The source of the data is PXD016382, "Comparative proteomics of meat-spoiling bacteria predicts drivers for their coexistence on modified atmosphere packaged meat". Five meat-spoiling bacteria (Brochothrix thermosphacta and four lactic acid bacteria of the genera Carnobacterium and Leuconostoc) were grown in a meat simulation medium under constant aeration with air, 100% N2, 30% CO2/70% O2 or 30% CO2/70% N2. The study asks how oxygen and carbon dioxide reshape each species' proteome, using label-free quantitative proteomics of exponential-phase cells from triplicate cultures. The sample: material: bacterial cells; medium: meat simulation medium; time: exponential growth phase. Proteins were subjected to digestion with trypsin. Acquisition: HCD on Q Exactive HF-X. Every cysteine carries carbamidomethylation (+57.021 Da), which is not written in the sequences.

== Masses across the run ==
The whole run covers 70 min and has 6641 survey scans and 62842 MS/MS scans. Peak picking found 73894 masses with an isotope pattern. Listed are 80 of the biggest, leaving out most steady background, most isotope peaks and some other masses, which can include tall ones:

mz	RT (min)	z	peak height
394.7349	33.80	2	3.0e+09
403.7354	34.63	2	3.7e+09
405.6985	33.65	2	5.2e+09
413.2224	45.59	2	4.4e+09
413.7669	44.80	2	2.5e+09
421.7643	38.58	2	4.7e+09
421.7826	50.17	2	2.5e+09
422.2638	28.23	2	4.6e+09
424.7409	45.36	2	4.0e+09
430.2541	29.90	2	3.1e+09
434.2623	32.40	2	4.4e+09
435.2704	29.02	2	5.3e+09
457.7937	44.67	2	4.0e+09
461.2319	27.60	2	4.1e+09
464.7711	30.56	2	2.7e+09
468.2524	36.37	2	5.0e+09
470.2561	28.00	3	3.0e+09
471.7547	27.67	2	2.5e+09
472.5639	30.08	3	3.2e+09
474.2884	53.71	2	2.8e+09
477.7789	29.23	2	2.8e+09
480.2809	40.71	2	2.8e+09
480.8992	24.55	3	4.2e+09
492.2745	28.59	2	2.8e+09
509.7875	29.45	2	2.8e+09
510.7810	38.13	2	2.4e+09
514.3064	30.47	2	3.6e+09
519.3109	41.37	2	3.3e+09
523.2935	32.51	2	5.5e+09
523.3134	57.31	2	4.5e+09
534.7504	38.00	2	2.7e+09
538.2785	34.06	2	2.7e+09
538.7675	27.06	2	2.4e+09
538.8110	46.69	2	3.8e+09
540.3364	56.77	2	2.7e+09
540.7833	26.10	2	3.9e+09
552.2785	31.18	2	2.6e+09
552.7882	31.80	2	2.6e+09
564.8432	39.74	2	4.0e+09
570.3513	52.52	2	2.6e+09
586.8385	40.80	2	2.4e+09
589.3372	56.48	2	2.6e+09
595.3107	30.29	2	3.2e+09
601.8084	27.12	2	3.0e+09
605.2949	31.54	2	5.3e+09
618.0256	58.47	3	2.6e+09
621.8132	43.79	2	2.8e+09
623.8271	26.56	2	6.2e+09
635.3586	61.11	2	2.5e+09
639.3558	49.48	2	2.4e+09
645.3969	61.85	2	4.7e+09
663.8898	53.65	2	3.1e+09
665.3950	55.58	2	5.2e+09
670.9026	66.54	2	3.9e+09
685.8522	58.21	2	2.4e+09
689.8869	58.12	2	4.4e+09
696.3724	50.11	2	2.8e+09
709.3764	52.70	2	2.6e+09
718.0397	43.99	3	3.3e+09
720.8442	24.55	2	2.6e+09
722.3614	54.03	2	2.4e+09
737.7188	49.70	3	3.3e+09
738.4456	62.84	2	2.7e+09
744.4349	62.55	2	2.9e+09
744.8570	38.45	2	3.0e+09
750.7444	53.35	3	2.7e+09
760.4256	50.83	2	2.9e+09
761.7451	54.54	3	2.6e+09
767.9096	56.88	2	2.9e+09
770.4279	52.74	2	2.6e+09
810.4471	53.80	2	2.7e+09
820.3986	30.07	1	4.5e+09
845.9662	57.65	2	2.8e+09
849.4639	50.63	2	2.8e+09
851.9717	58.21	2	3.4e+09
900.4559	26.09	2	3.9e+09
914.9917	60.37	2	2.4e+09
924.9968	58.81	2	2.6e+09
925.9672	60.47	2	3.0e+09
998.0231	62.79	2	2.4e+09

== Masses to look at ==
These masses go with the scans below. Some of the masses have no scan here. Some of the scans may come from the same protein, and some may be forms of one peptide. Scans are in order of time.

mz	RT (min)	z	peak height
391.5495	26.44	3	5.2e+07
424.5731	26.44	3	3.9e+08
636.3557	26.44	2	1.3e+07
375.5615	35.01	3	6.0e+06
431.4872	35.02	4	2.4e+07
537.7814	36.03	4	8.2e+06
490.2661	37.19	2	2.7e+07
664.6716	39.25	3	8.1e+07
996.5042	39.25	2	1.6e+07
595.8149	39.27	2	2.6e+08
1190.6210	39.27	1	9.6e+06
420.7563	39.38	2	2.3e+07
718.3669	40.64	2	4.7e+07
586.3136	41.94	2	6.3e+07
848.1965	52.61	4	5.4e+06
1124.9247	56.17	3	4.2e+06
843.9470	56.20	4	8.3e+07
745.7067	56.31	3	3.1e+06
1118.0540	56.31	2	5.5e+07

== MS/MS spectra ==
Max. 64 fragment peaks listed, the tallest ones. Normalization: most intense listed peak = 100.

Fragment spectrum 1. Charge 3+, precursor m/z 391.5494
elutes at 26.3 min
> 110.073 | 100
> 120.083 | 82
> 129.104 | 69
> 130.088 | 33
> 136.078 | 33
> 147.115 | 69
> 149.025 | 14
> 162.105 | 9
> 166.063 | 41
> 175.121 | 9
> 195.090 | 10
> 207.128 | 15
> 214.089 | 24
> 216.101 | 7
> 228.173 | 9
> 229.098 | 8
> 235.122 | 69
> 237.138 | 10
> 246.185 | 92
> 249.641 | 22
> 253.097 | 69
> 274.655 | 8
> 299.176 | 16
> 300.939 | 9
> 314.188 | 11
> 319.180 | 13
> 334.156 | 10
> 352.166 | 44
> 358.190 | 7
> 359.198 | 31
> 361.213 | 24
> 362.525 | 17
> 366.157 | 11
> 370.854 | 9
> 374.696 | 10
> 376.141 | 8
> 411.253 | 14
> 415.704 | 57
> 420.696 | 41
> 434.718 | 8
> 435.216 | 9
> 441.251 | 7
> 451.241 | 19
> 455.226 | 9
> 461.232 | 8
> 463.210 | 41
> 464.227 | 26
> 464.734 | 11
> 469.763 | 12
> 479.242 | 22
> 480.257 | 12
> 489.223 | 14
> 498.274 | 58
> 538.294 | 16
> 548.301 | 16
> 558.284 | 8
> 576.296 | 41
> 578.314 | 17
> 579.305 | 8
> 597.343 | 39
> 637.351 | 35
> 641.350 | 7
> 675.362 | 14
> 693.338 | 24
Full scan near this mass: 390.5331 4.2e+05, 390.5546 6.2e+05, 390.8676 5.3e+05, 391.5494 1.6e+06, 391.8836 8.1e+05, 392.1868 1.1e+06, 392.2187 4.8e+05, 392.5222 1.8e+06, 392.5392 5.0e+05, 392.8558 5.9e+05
Assigned peaks: y1 = 147.12; y2 = 246.19; y3 = 361.21; y4 = 498.27; y4^2 = 249.64; y5 = 597.34; y5^2 = 299.18; y9^2 = 441.25; y10^2 = 469.76; y11^2 = 538.29; y11^3 = 359.20; b2 = 235.12; b6 = 463.21; b7 = 576.30; b8 = 675.36; b10^2 = 464.23; y1-H2O = 129.10; y1-NH3 = 130.09; y2-H2O = 228.17; b7-H2O = 558.28; b10-H2O^2 = 455.23; a2 = 207.13; a6 = 435.22; a7 = 548.30; internal-HG = 195.09; internal-GGGG = 229.10; internal-VH = 237.14; internal-HD = 253.10; internal-VHD = 352.17; H immonium = 110.07
Proposed sequence: PHGGGGIVHDVK
Match probability: 0.99
From: DNA-directed RNA polymerase subunit beta (rpoB, A0AAW9JRT0)

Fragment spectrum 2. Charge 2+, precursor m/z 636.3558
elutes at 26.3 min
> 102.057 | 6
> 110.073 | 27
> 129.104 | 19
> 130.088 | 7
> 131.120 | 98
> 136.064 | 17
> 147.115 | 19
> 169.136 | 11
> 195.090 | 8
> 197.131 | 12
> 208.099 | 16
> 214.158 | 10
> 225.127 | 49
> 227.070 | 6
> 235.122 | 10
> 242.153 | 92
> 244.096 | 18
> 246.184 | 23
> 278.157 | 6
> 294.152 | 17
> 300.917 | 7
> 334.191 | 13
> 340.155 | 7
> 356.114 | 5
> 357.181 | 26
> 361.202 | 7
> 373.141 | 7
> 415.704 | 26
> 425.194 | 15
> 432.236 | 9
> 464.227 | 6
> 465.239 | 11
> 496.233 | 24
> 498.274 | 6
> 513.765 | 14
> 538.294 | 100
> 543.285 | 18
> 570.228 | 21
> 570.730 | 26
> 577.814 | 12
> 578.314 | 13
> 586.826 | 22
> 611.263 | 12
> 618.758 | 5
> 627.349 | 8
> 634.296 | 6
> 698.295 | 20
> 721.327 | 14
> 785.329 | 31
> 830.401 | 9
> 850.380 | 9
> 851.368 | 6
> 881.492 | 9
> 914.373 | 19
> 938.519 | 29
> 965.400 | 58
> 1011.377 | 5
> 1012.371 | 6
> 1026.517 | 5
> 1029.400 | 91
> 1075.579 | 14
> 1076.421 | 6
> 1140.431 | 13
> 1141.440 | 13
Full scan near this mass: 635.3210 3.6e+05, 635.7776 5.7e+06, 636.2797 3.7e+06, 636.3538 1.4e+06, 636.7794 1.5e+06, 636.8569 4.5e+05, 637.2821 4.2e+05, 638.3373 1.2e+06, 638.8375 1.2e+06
Compared with scan 1, this peptide measures about 99.07 Da heavier. The two peak together, so the shorter may have broken off the longer in the ion source. Shared peaks include scan 1's y1, y2, y4 and y11^2. Moved by the same mass, divided by the ion's charge: scan 1's b2 to 334.19 (b3 here), b10^2 to 513.77 (b11^2 here).
Assigned peaks: y1 = 147.12; y2 = 246.18; y4 = 498.27; y9 = 881.49; y10 = 938.52; y11 = 1075.58; y11^2 = 538.29; y12^2 = 586.83; b2 = 197.13; b3 = 334.19; b11 = 1026.52; b11^2 = 513.77; y1-H2O = 129.10; y1-NH3 = 130.09; y12-H2O^2 = 577.81; a2 = 169.14; precursor-H2O^2 = 627.35; H immonium = 110.07; y12-H2O^2 13C = 578.31
Proposed sequence: VPHGGGGIVHDVK
Match probability: 0.99
From: DNA-directed RNA polymerase subunit beta (rpoB, A0AAW9JRT0)
Probable co-eluting peptide: LQDESSDAMM(ox)K (2+, m/z 635.78): b2 = 242.15; y2 = 294.15; b3 = 357.18; y3 = 425.19; y4 = 496.23; y5 = 611.26; y6 = 698.30; y7 = 785.33; y8 = 914.37; y9 = 1029.40

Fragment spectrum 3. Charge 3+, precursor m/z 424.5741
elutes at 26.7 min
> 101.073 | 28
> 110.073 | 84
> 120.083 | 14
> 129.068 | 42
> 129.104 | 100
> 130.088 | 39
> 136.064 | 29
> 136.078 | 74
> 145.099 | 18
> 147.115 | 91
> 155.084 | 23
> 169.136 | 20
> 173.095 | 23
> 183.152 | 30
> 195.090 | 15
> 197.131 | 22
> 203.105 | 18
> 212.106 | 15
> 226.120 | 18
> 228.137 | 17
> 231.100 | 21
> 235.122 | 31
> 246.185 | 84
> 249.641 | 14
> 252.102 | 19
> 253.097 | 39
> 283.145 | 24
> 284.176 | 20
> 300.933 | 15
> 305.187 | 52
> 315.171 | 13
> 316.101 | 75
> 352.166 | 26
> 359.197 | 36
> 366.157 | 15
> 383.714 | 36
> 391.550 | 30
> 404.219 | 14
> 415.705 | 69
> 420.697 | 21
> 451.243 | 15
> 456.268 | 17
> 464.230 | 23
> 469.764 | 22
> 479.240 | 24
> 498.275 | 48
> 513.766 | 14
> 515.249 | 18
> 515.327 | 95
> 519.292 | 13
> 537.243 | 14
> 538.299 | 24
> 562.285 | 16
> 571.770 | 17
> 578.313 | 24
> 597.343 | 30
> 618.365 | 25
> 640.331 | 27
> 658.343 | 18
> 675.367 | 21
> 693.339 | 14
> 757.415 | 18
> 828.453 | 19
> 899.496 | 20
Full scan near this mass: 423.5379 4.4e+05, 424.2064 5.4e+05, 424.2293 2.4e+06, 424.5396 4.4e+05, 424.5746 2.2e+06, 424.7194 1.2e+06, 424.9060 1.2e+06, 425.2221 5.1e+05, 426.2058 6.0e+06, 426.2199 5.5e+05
Same neutral mass as scan 2, in a different charge state and at about the same time. Recurring here: that scan's b2, b11^2, y1, y2, y4 and y11^2.
Assigned peaks: y1 = 147.12; y2 = 246.19; y4 = 498.28; y4^2 = 249.64; y5 = 597.34; y10^2 = 469.76; y11^2 = 538.30; y11^3 = 359.20; y12^3 = 391.55; b2 = 197.13; b7 = 562.29; b8 = 675.37; b11^2 = 513.77; y1-H2O = 129.10; y1-NH3 = 130.09; y12-NH3^2 = 578.31; a2 = 169.14; internal-GGI = 228.14; internal-VHD = 352.17; H immonium = 110.07
Proposed sequence: VPHGGGGIVHDVK
Match probability: 0.99
From: DNA-directed RNA polymerase subunit beta (rpoB, A0AAW9JRT0)

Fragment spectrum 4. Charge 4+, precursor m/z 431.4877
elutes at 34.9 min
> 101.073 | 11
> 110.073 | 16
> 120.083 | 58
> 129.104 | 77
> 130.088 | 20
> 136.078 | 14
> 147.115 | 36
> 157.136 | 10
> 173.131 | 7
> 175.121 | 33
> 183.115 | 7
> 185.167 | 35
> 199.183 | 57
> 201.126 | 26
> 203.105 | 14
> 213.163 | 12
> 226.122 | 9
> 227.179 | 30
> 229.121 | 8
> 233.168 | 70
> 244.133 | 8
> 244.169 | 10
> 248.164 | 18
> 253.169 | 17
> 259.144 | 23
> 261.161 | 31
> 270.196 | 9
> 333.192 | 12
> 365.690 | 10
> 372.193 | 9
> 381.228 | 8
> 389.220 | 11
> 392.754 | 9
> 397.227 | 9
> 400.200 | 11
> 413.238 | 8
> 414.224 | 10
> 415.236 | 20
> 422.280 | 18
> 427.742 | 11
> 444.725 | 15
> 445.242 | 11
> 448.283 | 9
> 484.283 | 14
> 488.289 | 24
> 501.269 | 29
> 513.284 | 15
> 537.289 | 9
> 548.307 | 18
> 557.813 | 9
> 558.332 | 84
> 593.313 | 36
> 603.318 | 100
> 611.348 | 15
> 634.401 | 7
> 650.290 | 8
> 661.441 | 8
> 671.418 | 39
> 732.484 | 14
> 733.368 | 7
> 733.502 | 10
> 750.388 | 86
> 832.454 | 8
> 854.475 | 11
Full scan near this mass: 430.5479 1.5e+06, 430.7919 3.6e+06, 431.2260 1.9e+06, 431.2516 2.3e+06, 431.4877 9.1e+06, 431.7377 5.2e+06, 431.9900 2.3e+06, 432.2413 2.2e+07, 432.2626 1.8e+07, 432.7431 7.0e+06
Assigned peaks: y1 = 147.12; y2 = 248.16; y4 = 448.28; y5 = 611.35; y7 = 854.48; y7^2 = 427.74; y8^2 = 484.28; y14^3 = 537.29; b2 = 270.20; b4 = 513.28; y1-H2O = 129.10; y1-NH3 = 130.09; b2-NH3 = 253.17; b3-NH3 = 381.23; Q immonium = 101.07; Y immonium = 136.08
Proposed sequence: IRQDN(deam)GALDKYSITK
Match probability: 0.95
From: DNA-directed RNA polymerase subunit beta (rpoB, A0AAW9JRT0)

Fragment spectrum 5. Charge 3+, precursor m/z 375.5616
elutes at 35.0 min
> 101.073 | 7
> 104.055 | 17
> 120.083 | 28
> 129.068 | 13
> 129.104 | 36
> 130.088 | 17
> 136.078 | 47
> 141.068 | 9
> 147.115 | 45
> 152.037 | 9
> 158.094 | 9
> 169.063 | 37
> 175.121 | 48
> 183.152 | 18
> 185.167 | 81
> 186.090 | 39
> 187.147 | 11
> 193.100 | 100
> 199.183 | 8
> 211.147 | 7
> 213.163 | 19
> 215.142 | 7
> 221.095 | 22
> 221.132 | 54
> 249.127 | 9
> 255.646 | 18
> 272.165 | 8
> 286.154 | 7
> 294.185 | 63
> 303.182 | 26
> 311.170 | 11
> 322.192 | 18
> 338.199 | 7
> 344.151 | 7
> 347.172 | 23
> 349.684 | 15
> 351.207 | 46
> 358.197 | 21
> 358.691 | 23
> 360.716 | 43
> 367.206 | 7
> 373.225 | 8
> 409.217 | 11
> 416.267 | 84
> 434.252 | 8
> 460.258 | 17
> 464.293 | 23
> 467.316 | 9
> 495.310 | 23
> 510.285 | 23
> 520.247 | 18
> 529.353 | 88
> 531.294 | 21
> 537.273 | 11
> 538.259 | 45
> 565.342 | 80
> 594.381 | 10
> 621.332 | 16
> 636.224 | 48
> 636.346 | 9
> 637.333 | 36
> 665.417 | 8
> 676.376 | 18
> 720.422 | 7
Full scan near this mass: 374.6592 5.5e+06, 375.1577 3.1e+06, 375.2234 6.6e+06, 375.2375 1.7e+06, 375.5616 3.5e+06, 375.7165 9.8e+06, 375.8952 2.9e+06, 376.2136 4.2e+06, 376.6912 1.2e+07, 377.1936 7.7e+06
Assigned peaks: y1 = 175.12; y3 = 347.17; y4 = 460.26; y5 = 531.29; b4 = 495.31; b5 = 594.38; b6 = 665.42; y1-NH3 = 158.09; a1 = 101.07; a4 = 467.32
Proposed sequence: QRPIVALGDR
Match probability: 0.85
From: DNA-directed RNA polymerase subunit beta (rpoB, A0AAW9JRT0)

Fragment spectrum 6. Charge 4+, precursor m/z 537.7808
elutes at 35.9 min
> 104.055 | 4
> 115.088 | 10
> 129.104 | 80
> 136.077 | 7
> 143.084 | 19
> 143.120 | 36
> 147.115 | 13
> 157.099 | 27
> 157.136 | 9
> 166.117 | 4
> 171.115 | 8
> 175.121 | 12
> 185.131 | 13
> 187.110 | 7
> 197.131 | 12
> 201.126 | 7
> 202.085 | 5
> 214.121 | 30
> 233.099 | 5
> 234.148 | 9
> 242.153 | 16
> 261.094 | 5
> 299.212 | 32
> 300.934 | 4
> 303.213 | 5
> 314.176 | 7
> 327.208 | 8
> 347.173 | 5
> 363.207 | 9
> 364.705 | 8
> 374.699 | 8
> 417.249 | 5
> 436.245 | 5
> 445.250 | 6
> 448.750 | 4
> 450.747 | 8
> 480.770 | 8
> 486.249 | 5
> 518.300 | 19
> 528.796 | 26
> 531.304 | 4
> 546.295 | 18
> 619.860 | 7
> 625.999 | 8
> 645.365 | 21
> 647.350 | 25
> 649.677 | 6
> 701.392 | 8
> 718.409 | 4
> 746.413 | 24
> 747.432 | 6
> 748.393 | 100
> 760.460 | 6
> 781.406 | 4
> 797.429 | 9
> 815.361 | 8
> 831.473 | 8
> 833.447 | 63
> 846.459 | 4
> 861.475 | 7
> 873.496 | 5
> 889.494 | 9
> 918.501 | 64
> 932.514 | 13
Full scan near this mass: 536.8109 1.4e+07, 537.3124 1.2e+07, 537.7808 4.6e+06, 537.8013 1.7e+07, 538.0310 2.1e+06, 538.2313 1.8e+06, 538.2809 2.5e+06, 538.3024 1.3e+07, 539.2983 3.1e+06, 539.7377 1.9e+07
Assigned peaks: y1 = 175.12; y3 = 347.17; y11^2 = 619.86; y12^2 = 701.39; y13^2 = 781.41; b5 = 486.25; Y immonium = 136.08
Proposed sequence: RSNAGTCYNQRPIVALGDR
Match probability: 0.90
From: DNA-directed RNA polymerase subunit beta (rpoB, A0AAW9JRT0)

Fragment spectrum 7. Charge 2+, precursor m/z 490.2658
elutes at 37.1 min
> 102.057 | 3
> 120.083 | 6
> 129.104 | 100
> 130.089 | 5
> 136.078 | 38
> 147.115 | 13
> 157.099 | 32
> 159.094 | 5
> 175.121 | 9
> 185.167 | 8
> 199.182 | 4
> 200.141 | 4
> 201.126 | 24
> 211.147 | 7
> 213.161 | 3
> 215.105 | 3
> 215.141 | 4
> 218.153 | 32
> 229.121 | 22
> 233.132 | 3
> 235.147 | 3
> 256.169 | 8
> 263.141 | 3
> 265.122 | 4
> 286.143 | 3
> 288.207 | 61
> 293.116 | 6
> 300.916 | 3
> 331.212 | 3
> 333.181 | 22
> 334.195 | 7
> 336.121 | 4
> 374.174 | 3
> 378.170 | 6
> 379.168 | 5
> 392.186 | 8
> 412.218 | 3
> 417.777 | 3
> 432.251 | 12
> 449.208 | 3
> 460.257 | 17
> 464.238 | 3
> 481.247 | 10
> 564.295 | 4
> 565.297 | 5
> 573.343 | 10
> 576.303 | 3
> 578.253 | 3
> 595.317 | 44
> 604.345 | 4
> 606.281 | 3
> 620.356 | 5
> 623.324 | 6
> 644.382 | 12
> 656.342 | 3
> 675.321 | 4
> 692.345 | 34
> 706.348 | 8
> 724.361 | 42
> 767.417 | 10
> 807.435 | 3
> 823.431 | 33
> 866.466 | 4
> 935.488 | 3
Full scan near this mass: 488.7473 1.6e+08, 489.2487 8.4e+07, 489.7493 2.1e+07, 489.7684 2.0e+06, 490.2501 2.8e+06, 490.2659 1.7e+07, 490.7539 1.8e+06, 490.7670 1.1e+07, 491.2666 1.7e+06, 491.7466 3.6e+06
Assigned peaks: y1 = 147.12; y2 = 218.15; y3 = 333.18; y4 = 432.25; y5 = 595.32; y6 = 724.36; y7 = 823.43; y7^2 = 412.22; b2 = 157.10; b3 = 256.17; y1-NH3 = 130.09; y2-H2O = 200.14; y2-NH3 = 201.13; y6-H2O = 706.35; a2 = 129.10; internal-VD = 215.11; internal-VE = 229.12; internal-YV-CO = 235.15; internal-YV = 263.14; internal-EY-CO = 265.12; internal-VDA = 286.14; internal-EY = 293.12; internal-VEY-H2O = 374.17; internal-YVD = 378.17; internal-VEY = 392.19; internal-YVDA = 449.21; E immonium = 102.06; Y immonium = 136.08
Proposed sequence: GVVEYVDAK
Match probability: 0.99
From: DNA-directed RNA polymerase subunit beta (rpoB, A0AAW9JRT0)

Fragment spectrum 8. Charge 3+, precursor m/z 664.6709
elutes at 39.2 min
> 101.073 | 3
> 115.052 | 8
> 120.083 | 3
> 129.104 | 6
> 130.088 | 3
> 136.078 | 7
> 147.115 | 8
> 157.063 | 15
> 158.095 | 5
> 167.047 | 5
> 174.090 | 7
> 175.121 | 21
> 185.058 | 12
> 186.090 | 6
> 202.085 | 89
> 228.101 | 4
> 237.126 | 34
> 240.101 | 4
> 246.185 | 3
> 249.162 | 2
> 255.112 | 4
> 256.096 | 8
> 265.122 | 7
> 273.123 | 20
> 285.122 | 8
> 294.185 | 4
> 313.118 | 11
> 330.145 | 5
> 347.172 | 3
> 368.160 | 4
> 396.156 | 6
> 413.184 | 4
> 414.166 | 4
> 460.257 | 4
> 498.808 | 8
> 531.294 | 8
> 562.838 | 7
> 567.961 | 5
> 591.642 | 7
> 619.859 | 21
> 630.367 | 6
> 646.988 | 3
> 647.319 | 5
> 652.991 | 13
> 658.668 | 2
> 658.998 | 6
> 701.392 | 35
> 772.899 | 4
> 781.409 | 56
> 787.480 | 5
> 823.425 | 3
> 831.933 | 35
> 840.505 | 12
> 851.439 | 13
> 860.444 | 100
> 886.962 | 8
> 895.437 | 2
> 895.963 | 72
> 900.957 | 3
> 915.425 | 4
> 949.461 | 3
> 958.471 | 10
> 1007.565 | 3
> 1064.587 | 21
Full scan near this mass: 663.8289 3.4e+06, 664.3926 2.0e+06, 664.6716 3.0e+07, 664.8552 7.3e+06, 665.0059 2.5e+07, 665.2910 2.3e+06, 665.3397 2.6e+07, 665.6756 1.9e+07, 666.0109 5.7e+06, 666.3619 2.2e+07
Relative to scan 6, the neutral mass is about 156.10 Da lighter. Shared peaks include scan 6's y1, y3, y11^2, y12^2 and y13^2. Moved by the same mass: scan 6's b5 to 330.15 (b4 here).
Assigned peaks: y1 = 175.12; y3 = 347.17; y3^2 = 174.09; y4 = 460.26; y5 = 531.29; y6 = 630.37; y8 = 840.51; y9^2 = 498.81; y10^2 = 562.84; y11^2 = 619.86; y12^2 = 701.39; y13^2 = 781.41; y14^2 = 831.93; y15^2 = 860.44; y16^2 = 895.96; b2 = 202.09; b3 = 273.12; b4 = 330.15; b15^2 = 823.43; y1-NH3 = 158.10; y13-NH3^2 = 772.90; y15-H2O^2 = 851.44; y16-H2O^2 = 886.96; b2-NH3 = 185.06; b3-H2O = 255.11; b3-NH3 = 256.10; b4-NH3 = 313.12; b5-H2O = 413.18; b5-NH3 = 414.17; precursor-H2O^3 = 658.67; precursor-NH3^3 = 659.00; internal-NA = 186.09; Q immonium = 101.07; Y immonium = 136.08
Proposed sequence: SNAGTCYNQRPIVALGDR
Match probability: 0.99
From: DNA-directed RNA polymerase subunit beta (rpoB, A0AAW9JRT0)

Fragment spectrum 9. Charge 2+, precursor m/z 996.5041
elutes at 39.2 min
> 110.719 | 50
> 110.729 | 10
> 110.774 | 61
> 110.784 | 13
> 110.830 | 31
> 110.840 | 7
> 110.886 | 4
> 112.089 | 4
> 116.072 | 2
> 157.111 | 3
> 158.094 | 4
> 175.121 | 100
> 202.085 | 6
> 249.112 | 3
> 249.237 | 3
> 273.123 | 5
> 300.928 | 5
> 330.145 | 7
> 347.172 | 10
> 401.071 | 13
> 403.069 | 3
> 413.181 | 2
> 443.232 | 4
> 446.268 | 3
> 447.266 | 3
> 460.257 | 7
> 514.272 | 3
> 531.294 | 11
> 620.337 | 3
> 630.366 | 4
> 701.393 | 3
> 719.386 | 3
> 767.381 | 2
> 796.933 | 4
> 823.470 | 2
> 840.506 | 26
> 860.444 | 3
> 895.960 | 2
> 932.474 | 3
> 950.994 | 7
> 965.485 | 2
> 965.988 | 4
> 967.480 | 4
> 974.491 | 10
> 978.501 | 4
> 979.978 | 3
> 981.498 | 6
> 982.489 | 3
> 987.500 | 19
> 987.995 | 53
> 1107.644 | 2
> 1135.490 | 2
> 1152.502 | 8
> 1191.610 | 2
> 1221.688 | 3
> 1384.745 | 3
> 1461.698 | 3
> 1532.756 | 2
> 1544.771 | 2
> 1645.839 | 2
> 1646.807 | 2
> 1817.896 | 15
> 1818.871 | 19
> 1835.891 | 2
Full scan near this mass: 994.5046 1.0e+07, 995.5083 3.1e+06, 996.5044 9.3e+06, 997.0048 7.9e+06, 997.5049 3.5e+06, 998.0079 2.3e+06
The same neutral mass as scan 8, in a different charge state and at about the same time. Shared peaks include scan 8's y3, y4, y5, y6, y8, y12^2, y15^2 and y16^2.
Assigned peaks: y1 = 175.12; y3 = 347.17; y4 = 460.26; y5 = 531.29; y6 = 630.37; y8 = 840.51; y12^2 = 701.39; y15^2 = 860.44; y16^2 = 895.96; b2 = 202.09; b3 = 273.12; b4 = 330.15; b10 = 1152.50; b13 = 1461.70; b14 = 1532.76; b15 = 1645.84; b17 = 1817.90; y1-H2O = 157.11; y1-NH3 = 158.09; y4-NH3 = 443.23; y5-NH3 = 514.27; y10-NH3 = 1107.64; y11-NH3 = 1221.69; y12-NH3 = 1384.75; y13-NH3 = 1544.77; b5-H2O = 413.18; precursor-H2O^2 = 987.50; precursor-NH3^2 = 988.00; R-NH3 immonium = 112.09
Proposed sequence: SNAGTCYNQRPIVALGDR
Match probability: 0.99
From: DNA-directed RNA polymerase subunit beta (rpoB, A0AAW9JRT0)

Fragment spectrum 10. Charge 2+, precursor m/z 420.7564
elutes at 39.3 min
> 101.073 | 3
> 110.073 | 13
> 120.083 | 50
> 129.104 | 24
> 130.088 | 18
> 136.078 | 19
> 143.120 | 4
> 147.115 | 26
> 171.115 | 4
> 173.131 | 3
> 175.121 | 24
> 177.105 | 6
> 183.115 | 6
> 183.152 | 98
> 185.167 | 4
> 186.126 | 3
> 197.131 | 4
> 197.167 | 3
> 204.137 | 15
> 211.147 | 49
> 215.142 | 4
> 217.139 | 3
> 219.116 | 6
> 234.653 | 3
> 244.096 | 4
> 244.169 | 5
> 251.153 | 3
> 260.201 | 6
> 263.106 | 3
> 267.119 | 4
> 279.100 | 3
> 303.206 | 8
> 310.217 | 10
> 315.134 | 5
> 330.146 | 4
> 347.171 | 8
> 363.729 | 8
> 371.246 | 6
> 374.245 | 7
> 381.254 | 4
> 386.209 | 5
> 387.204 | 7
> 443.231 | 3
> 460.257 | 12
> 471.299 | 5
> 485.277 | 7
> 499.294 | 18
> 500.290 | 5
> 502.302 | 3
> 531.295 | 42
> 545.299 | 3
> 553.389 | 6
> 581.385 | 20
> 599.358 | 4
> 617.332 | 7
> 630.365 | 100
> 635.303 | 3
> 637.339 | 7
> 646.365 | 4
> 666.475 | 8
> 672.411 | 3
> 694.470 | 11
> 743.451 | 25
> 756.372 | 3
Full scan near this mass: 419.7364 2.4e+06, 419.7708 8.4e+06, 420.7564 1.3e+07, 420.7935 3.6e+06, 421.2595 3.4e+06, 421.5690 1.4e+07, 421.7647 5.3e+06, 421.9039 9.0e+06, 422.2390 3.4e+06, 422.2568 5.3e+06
Compared with scan 5, the neutral mass is about 284.16 Da lighter. Shared peaks include that scan's y1, y3, y4 and y5. Moved by the same mass: that scan's b4 to 211.15 (b2 here), b5 to 310.22 (b3 here), b6 to 381.25 (b4 here).
Assigned peaks: y1 = 175.12; y3 = 347.17; y4 = 460.26; y5 = 531.30; y6 = 630.37; y7 = 743.45; b2 = 211.15; b3 = 310.22; b4 = 381.25; y3-NH3 = 330.15; y4-NH3 = 443.23; a2 = 183.15; internal-VA-CO = 143.12; internal-VA = 171.12
Proposed sequence: PIVALGDR
Match probability: 0.99
From: DNA-directed RNA polymerase subunit beta (rpoB, A0AAW9JRT0)

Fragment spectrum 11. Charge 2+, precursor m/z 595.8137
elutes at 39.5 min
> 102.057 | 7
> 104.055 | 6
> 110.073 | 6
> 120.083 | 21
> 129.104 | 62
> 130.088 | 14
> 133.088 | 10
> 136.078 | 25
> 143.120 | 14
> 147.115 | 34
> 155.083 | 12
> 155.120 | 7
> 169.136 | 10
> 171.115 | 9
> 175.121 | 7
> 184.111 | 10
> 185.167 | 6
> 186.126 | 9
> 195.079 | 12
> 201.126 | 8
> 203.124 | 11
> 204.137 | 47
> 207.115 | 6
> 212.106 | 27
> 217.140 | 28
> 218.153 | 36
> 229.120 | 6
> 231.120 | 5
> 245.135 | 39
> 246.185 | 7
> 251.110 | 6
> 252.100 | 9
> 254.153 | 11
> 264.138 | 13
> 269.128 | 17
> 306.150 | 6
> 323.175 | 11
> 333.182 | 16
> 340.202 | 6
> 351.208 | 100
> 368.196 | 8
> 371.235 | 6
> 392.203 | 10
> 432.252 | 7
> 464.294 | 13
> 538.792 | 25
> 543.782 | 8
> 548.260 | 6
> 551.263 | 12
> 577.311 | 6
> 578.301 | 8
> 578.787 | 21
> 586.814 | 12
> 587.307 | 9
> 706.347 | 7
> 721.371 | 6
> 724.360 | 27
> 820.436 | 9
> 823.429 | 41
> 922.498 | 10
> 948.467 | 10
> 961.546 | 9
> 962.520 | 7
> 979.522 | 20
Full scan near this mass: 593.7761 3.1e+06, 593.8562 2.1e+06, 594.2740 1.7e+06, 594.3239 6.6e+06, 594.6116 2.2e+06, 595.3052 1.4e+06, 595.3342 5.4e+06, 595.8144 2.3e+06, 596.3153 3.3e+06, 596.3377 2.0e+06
Relative to scan 7, this peptide measures about 211.10 Da heavier. The peaks in common include that scan's y1, y2, y3, y4, y6 and y7. Moved by the same mass: that scan's b2 to 368.20 (b4 here).
Assigned peaks: y1 = 147.12; y2 = 218.15; y3 = 333.18; y4 = 432.25; y6 = 724.36; y7 = 823.43; y8 = 922.50; y9 = 979.52; y10^2 = 538.79; b2 = 212.11; b3 = 269.13; b4 = 368.20; y1-H2O = 129.10; y1-NH3 = 130.09; y2-NH3 = 201.13; y5-H2O = 577.31; y6-H2O = 706.35; b2-NH3 = 195.08; b3-NH3 = 252.10; b6-H2O = 578.30; a2 = 184.11; a4 = 340.20; precursor-H2O^2 = 586.81; internal-PGV = 254.15; E immonium = 102.06; Y immonium = 136.08
Proposed sequence: NPGVVEYVDAK
Match probability: 0.99
From: DNA-directed RNA polymerase subunit beta (rpoB, A0AAW9JRT0)

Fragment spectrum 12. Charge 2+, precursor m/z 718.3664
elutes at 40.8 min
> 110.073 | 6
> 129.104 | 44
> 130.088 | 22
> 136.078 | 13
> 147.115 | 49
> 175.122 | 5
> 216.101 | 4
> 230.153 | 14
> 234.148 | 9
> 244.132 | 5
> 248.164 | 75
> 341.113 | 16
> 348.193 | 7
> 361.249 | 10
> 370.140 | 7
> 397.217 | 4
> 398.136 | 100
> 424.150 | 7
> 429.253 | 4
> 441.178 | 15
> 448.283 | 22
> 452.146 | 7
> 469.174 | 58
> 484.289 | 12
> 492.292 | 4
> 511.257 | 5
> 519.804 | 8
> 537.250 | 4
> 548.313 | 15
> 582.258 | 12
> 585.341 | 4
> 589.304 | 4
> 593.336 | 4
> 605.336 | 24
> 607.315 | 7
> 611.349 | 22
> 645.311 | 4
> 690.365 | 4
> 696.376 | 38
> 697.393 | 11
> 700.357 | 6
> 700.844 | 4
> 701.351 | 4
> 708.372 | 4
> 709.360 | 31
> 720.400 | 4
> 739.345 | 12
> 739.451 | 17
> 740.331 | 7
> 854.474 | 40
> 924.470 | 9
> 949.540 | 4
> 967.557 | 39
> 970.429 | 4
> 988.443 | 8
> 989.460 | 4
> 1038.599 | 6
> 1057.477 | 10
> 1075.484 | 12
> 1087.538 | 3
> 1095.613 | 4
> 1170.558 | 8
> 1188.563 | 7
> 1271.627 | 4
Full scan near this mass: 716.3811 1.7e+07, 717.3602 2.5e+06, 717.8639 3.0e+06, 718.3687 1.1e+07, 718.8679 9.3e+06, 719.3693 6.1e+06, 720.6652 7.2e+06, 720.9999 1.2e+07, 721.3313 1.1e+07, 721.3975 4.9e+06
Relative to scan 4, the neutral mass is about 287.20 Da lighter. Shared peaks include scan 4's y1, y2, y4, y5 and y7.
Assigned peaks: y1 = 147.12; y2 = 248.16; y3 = 361.25; y4 = 448.28; y5 = 611.35; y6 = 739.45; y7 = 854.47; y8 = 967.56; y9 = 1038.60; y9^2 = 519.80; y10 = 1095.61; y10^2 = 548.31; y11^2 = 605.34; b3 = 341.11; b4 = 398.14; b5 = 469.17; b6 = 582.26; b9 = 988.44; b10 = 1075.48; b11 = 1188.56; b12^2 = 645.31; y1-H2O = 129.10; y1-NH3 = 130.09; y2-H2O = 230.15; y5-H2O = 593.34; y8-H2O = 949.54; b5-NH3 = 452.15; b10-H2O = 1057.48; b11-H2O = 1170.56; a4 = 370.14; a5 = 441.18; precursor-H2O^2 = 709.36; internal-DK = 244.13; Y immonium = 136.08
Proposed sequence: (pyro)-QDNGALDKYSITK
Match probability: 0.99
From: DNA-directed RNA polymerase subunit beta (rpoB, A0AAW9JRT0)

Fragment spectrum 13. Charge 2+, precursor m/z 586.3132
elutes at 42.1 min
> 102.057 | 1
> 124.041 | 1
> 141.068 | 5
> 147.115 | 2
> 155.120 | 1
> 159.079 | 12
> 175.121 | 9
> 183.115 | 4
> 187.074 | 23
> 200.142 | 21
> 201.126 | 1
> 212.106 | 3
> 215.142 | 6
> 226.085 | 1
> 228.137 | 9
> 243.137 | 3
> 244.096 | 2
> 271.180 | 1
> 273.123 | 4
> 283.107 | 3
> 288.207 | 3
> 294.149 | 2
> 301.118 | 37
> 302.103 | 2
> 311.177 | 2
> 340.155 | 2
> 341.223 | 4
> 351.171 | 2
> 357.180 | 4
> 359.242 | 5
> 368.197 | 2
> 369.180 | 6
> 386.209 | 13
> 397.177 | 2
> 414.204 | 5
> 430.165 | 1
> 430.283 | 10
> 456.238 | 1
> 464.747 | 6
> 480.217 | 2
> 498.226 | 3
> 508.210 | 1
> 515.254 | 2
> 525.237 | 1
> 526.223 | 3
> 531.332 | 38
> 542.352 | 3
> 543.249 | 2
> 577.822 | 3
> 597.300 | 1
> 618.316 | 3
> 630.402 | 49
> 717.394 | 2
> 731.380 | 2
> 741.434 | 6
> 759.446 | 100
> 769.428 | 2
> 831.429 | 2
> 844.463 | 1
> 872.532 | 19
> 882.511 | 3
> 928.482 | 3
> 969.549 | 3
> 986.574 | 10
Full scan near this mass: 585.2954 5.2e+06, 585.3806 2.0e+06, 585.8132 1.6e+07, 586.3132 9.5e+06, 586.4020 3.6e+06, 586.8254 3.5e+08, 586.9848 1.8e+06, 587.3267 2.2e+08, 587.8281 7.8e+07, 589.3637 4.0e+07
Assigned peaks: y1 = 147.12; y6 = 618.32; y8 = 831.43; y9 = 928.48; y9^2 = 464.75; b2 = 243.14; y9-NH3^2 = 456.24; a1 = 102.06; a2 = 215.14
Proposed sequence: EIPNVGDDALK picked at isotope +1
Match probability: 0.35
From: DNA-directed RNA polymerase subunit beta (rpoB, A0AAW9JRT0), if the peptide is right

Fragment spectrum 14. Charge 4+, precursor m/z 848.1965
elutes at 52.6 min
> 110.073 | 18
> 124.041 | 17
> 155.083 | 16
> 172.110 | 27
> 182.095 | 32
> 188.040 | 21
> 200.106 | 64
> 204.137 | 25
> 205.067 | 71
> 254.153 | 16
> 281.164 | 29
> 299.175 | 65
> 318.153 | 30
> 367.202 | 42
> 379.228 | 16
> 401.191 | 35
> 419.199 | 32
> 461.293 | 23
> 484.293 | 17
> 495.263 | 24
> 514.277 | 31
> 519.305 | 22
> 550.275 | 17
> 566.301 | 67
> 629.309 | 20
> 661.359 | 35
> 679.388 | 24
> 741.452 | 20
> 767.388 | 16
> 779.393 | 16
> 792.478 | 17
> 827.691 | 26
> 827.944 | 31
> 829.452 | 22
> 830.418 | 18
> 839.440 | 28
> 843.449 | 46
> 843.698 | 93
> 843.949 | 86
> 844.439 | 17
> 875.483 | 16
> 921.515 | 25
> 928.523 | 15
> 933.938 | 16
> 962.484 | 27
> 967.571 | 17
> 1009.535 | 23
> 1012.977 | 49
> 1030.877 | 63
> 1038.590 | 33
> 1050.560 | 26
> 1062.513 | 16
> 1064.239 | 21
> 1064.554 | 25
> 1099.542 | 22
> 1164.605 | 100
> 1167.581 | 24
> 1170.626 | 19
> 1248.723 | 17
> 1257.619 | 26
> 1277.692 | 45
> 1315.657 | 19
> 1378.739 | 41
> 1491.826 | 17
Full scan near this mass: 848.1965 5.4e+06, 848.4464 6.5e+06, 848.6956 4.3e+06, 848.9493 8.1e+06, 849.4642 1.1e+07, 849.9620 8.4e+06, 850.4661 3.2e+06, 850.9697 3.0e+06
Assigned peaks: y4^2 = 281.16; y9 = 962.48; y10 = 1099.54; y10^2 = 550.28; y12 = 1257.62; y12^2 = 629.31; y14^2 = 767.39; y17^2 = 933.94; y19^2 = 1012.98; y20^2 = 1062.51; y22^2 = 1167.58; y25^2 = 1315.66; y29^3 = 1030.88; b2 = 200.11; b3 = 299.18; y8-H2O = 829.45; b2-H2O = 182.10; b7-H2O = 741.45; b10-NH3 = 1038.59; b10-H2O^2 = 519.31; b12-NH3 = 1248.72; a2 = 172.11; precursor-H2O^4 = 843.45; internal-PLIH = 461.29; H immonium = 110.07; precursor-H2O^4 13C = 843.70; precursor-H2O^4 13C2 = 843.95
Proposed sequence: QAVPLIHPQAPLVGTGM(ox)EYISAHDSGAALICR picked at isotope +1
Match probability: 0.90
From: DNA-directed RNA polymerase subunit beta (rpoB, A0AAW9JRT0)

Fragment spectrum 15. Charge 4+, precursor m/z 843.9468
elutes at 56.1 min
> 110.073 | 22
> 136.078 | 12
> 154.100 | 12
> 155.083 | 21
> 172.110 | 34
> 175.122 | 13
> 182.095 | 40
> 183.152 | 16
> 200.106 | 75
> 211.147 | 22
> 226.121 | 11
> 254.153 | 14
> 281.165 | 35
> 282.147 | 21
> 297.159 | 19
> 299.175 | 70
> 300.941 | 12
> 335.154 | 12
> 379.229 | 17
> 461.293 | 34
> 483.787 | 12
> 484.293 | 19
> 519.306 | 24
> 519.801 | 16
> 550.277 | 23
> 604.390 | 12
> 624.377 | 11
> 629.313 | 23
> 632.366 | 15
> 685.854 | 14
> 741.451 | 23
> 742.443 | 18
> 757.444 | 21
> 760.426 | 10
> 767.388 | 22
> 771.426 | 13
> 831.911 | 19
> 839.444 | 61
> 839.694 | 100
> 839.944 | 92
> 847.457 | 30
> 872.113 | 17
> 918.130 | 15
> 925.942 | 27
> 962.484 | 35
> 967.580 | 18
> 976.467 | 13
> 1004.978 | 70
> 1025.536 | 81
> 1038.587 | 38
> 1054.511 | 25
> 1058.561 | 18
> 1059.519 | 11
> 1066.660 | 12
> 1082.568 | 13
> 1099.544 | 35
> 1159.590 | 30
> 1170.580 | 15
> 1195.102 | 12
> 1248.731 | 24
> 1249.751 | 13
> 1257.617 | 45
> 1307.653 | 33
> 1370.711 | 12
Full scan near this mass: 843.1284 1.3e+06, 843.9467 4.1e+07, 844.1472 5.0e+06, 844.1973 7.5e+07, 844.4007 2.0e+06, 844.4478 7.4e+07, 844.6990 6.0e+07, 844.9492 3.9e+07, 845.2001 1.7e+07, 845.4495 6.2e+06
Assigned peaks: y1 = 175.12; y2 = 335.15; y4^2 = 281.17; y5 = 632.37; y7 = 760.43; y8 = 847.46; y9 = 962.48; y10 = 1099.54; y10^2 = 550.28; y11 = 1170.58; y12 = 1257.62; y12^2 = 629.31; y13 = 1370.71; y13^2 = 685.85; y14^2 = 767.39; y15^2 = 831.91; y17^2 = 925.94; y18^2 = 976.47; y19^2 = 1004.98; y20^2 = 1054.51; y22^2 = 1159.59; y23^2 = 1195.10; y25^2 = 1307.65; y25^3 = 872.11; y29^3 = 1025.54; b2 = 200.11; b3 = 299.18; b2-H2O = 182.10; b3-NH3 = 282.15; b6-H2O = 604.39; b7-H2O = 741.45; b9-H2O^2 = 483.79; b10-NH3 = 1038.59; b10-H2O^2 = 519.31; b10-NH3^2 = 519.80; b12-NH3 = 1248.73; b12-H2O^2 = 624.38; a2 = 172.11; precursor-H2O^4 = 839.44; precursor-NH3^4 = 839.69; internal-PL-CO = 183.15; internal-PL = 211.15; internal-PQ = 226.12; internal-PQA = 297.16; internal-PLIH = 461.29; H immonium = 110.07; Y immonium = 136.08; precursor-NH3^4 13C = 839.94
Proposed sequence: QAVPLIHPQAPLVGTGMEYISAHDSGAALICR
Match probability: 0.99
From: DNA-directed RNA polymerase subunit beta (rpoB, A0AAW9JRT0)

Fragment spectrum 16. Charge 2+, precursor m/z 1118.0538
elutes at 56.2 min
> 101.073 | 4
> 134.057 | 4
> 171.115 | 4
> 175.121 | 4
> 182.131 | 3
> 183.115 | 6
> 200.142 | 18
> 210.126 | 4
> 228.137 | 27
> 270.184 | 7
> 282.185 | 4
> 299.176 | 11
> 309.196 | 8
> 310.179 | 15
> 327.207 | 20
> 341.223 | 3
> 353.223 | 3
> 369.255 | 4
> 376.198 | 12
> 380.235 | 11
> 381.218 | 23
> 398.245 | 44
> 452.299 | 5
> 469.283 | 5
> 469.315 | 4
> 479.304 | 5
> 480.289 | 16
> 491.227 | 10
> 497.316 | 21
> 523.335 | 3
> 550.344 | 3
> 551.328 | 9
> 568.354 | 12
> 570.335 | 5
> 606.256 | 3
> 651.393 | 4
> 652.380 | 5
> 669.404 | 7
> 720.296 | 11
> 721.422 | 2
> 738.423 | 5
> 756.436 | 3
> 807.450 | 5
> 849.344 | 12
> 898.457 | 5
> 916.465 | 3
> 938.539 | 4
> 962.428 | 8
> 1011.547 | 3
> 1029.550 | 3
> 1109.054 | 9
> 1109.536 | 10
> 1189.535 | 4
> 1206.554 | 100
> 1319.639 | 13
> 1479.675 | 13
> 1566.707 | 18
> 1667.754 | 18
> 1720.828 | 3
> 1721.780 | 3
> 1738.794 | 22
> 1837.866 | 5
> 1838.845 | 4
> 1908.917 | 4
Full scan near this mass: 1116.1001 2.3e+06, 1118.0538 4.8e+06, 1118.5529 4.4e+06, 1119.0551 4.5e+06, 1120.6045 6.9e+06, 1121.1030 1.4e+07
Assigned peaks: y1 = 175.12; y3 = 376.20; y4 = 491.23; y5 = 606.26; y6 = 720.30; y7 = 849.34; y8 = 962.43; y10 = 1206.55; y11 = 1319.64; y12 = 1479.68; y13 = 1566.71; y14 = 1667.75; y15 = 1738.79; y16 = 1837.87; y17 = 1908.92; b2 = 228.14; b3 = 327.21; b4 = 398.25; b5 = 497.32; b6 = 568.35; b7 = 669.40; b8 = 756.44; b9 = 916.47; b10 = 1029.55; y10-NH3 = 1189.54; y15-NH3 = 1721.78; b2-H2O = 210.13; b3-H2O = 309.20; b3-NH3 = 310.18; b4-H2O = 380.24; b4-NH3 = 381.22; b5-H2O = 479.30; b5-NH3 = 480.29; b6-H2O = 550.34; b6-NH3 = 551.33; b7-H2O = 651.39; b7-NH3 = 652.38; b8-H2O = 738.42; b9-H2O = 898.46; b10-H2O = 1011.55; a1 = 101.07; a2 = 200.14; precursor-H2O^2 = 1109.05; precursor-NH3^2 = 1109.54; internal-VA = 171.12; internal-VVA = 270.18; internal-VAVA = 341.22; internal-VVAV = 369.26
Proposed sequence: QVVAVATSCIPFLENDDSNR
Match probability: 0.99
From: DNA-directed RNA polymerase subunit beta (rpoB, A0AAW9JRT0)

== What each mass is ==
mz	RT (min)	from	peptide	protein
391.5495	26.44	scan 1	PHGGGGIVHDVK	rpoB
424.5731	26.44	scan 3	VPHGGGGIVHDVK	rpoB
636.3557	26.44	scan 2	VPHGGGGIVHDVK	rpoB
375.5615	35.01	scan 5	QRPIVALGDR	rpoB
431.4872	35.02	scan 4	IRQDN(deam)GALDKYSITK	rpoB
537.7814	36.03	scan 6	RSNAGTCYNQRPIVALGDR	rpoB
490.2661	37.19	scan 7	GVVEYVDAK	rpoB
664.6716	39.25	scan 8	SNAGTCYNQRPIVALGDR	rpoB
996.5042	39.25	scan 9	SNAGTCYNQRPIVALGDR	rpoB
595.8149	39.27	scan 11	NPGVVEYVDAK	rpoB
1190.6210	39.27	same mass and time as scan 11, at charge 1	NPGVVEYVDAK	rpoB
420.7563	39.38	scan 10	PIVALGDR	rpoB
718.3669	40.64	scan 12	(pyro)-QDNGALDKYSITK	rpoB
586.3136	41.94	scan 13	EIPNVGDDALK picked at isotope +1 (only a guess)	rpoB, if the peptide is right
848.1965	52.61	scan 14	QAVPLIHPQAPLVGTGM(ox)EYISAHDSGAALICR picked at isotope +1	rpoB
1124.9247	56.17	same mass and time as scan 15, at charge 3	QAVPLIHPQAPLVGTGMEYISAHDSGAALICR	rpoB
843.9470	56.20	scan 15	QAVPLIHPQAPLVGTGMEYISAHDSGAALICR	rpoB
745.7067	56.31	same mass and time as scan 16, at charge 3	QVVAVATSCIPFLENDDSNR	rpoB
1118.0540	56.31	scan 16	QVVAVATSCIPFLENDDSNR	rpoB

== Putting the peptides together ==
- Scans 1, 2, 3, 4, 5, 6, 7, 8, 9, 10, 11, 12, 14, 15 and 16: 12 peptides of DNA-directed RNA polymerase subunit beta (rpoB, A0AAW9JRT0). These scans cover residues 624-643, 653-695, 699-713, 716-734 and 878-890 of its 1193 residues. Scan 13 may belong here too.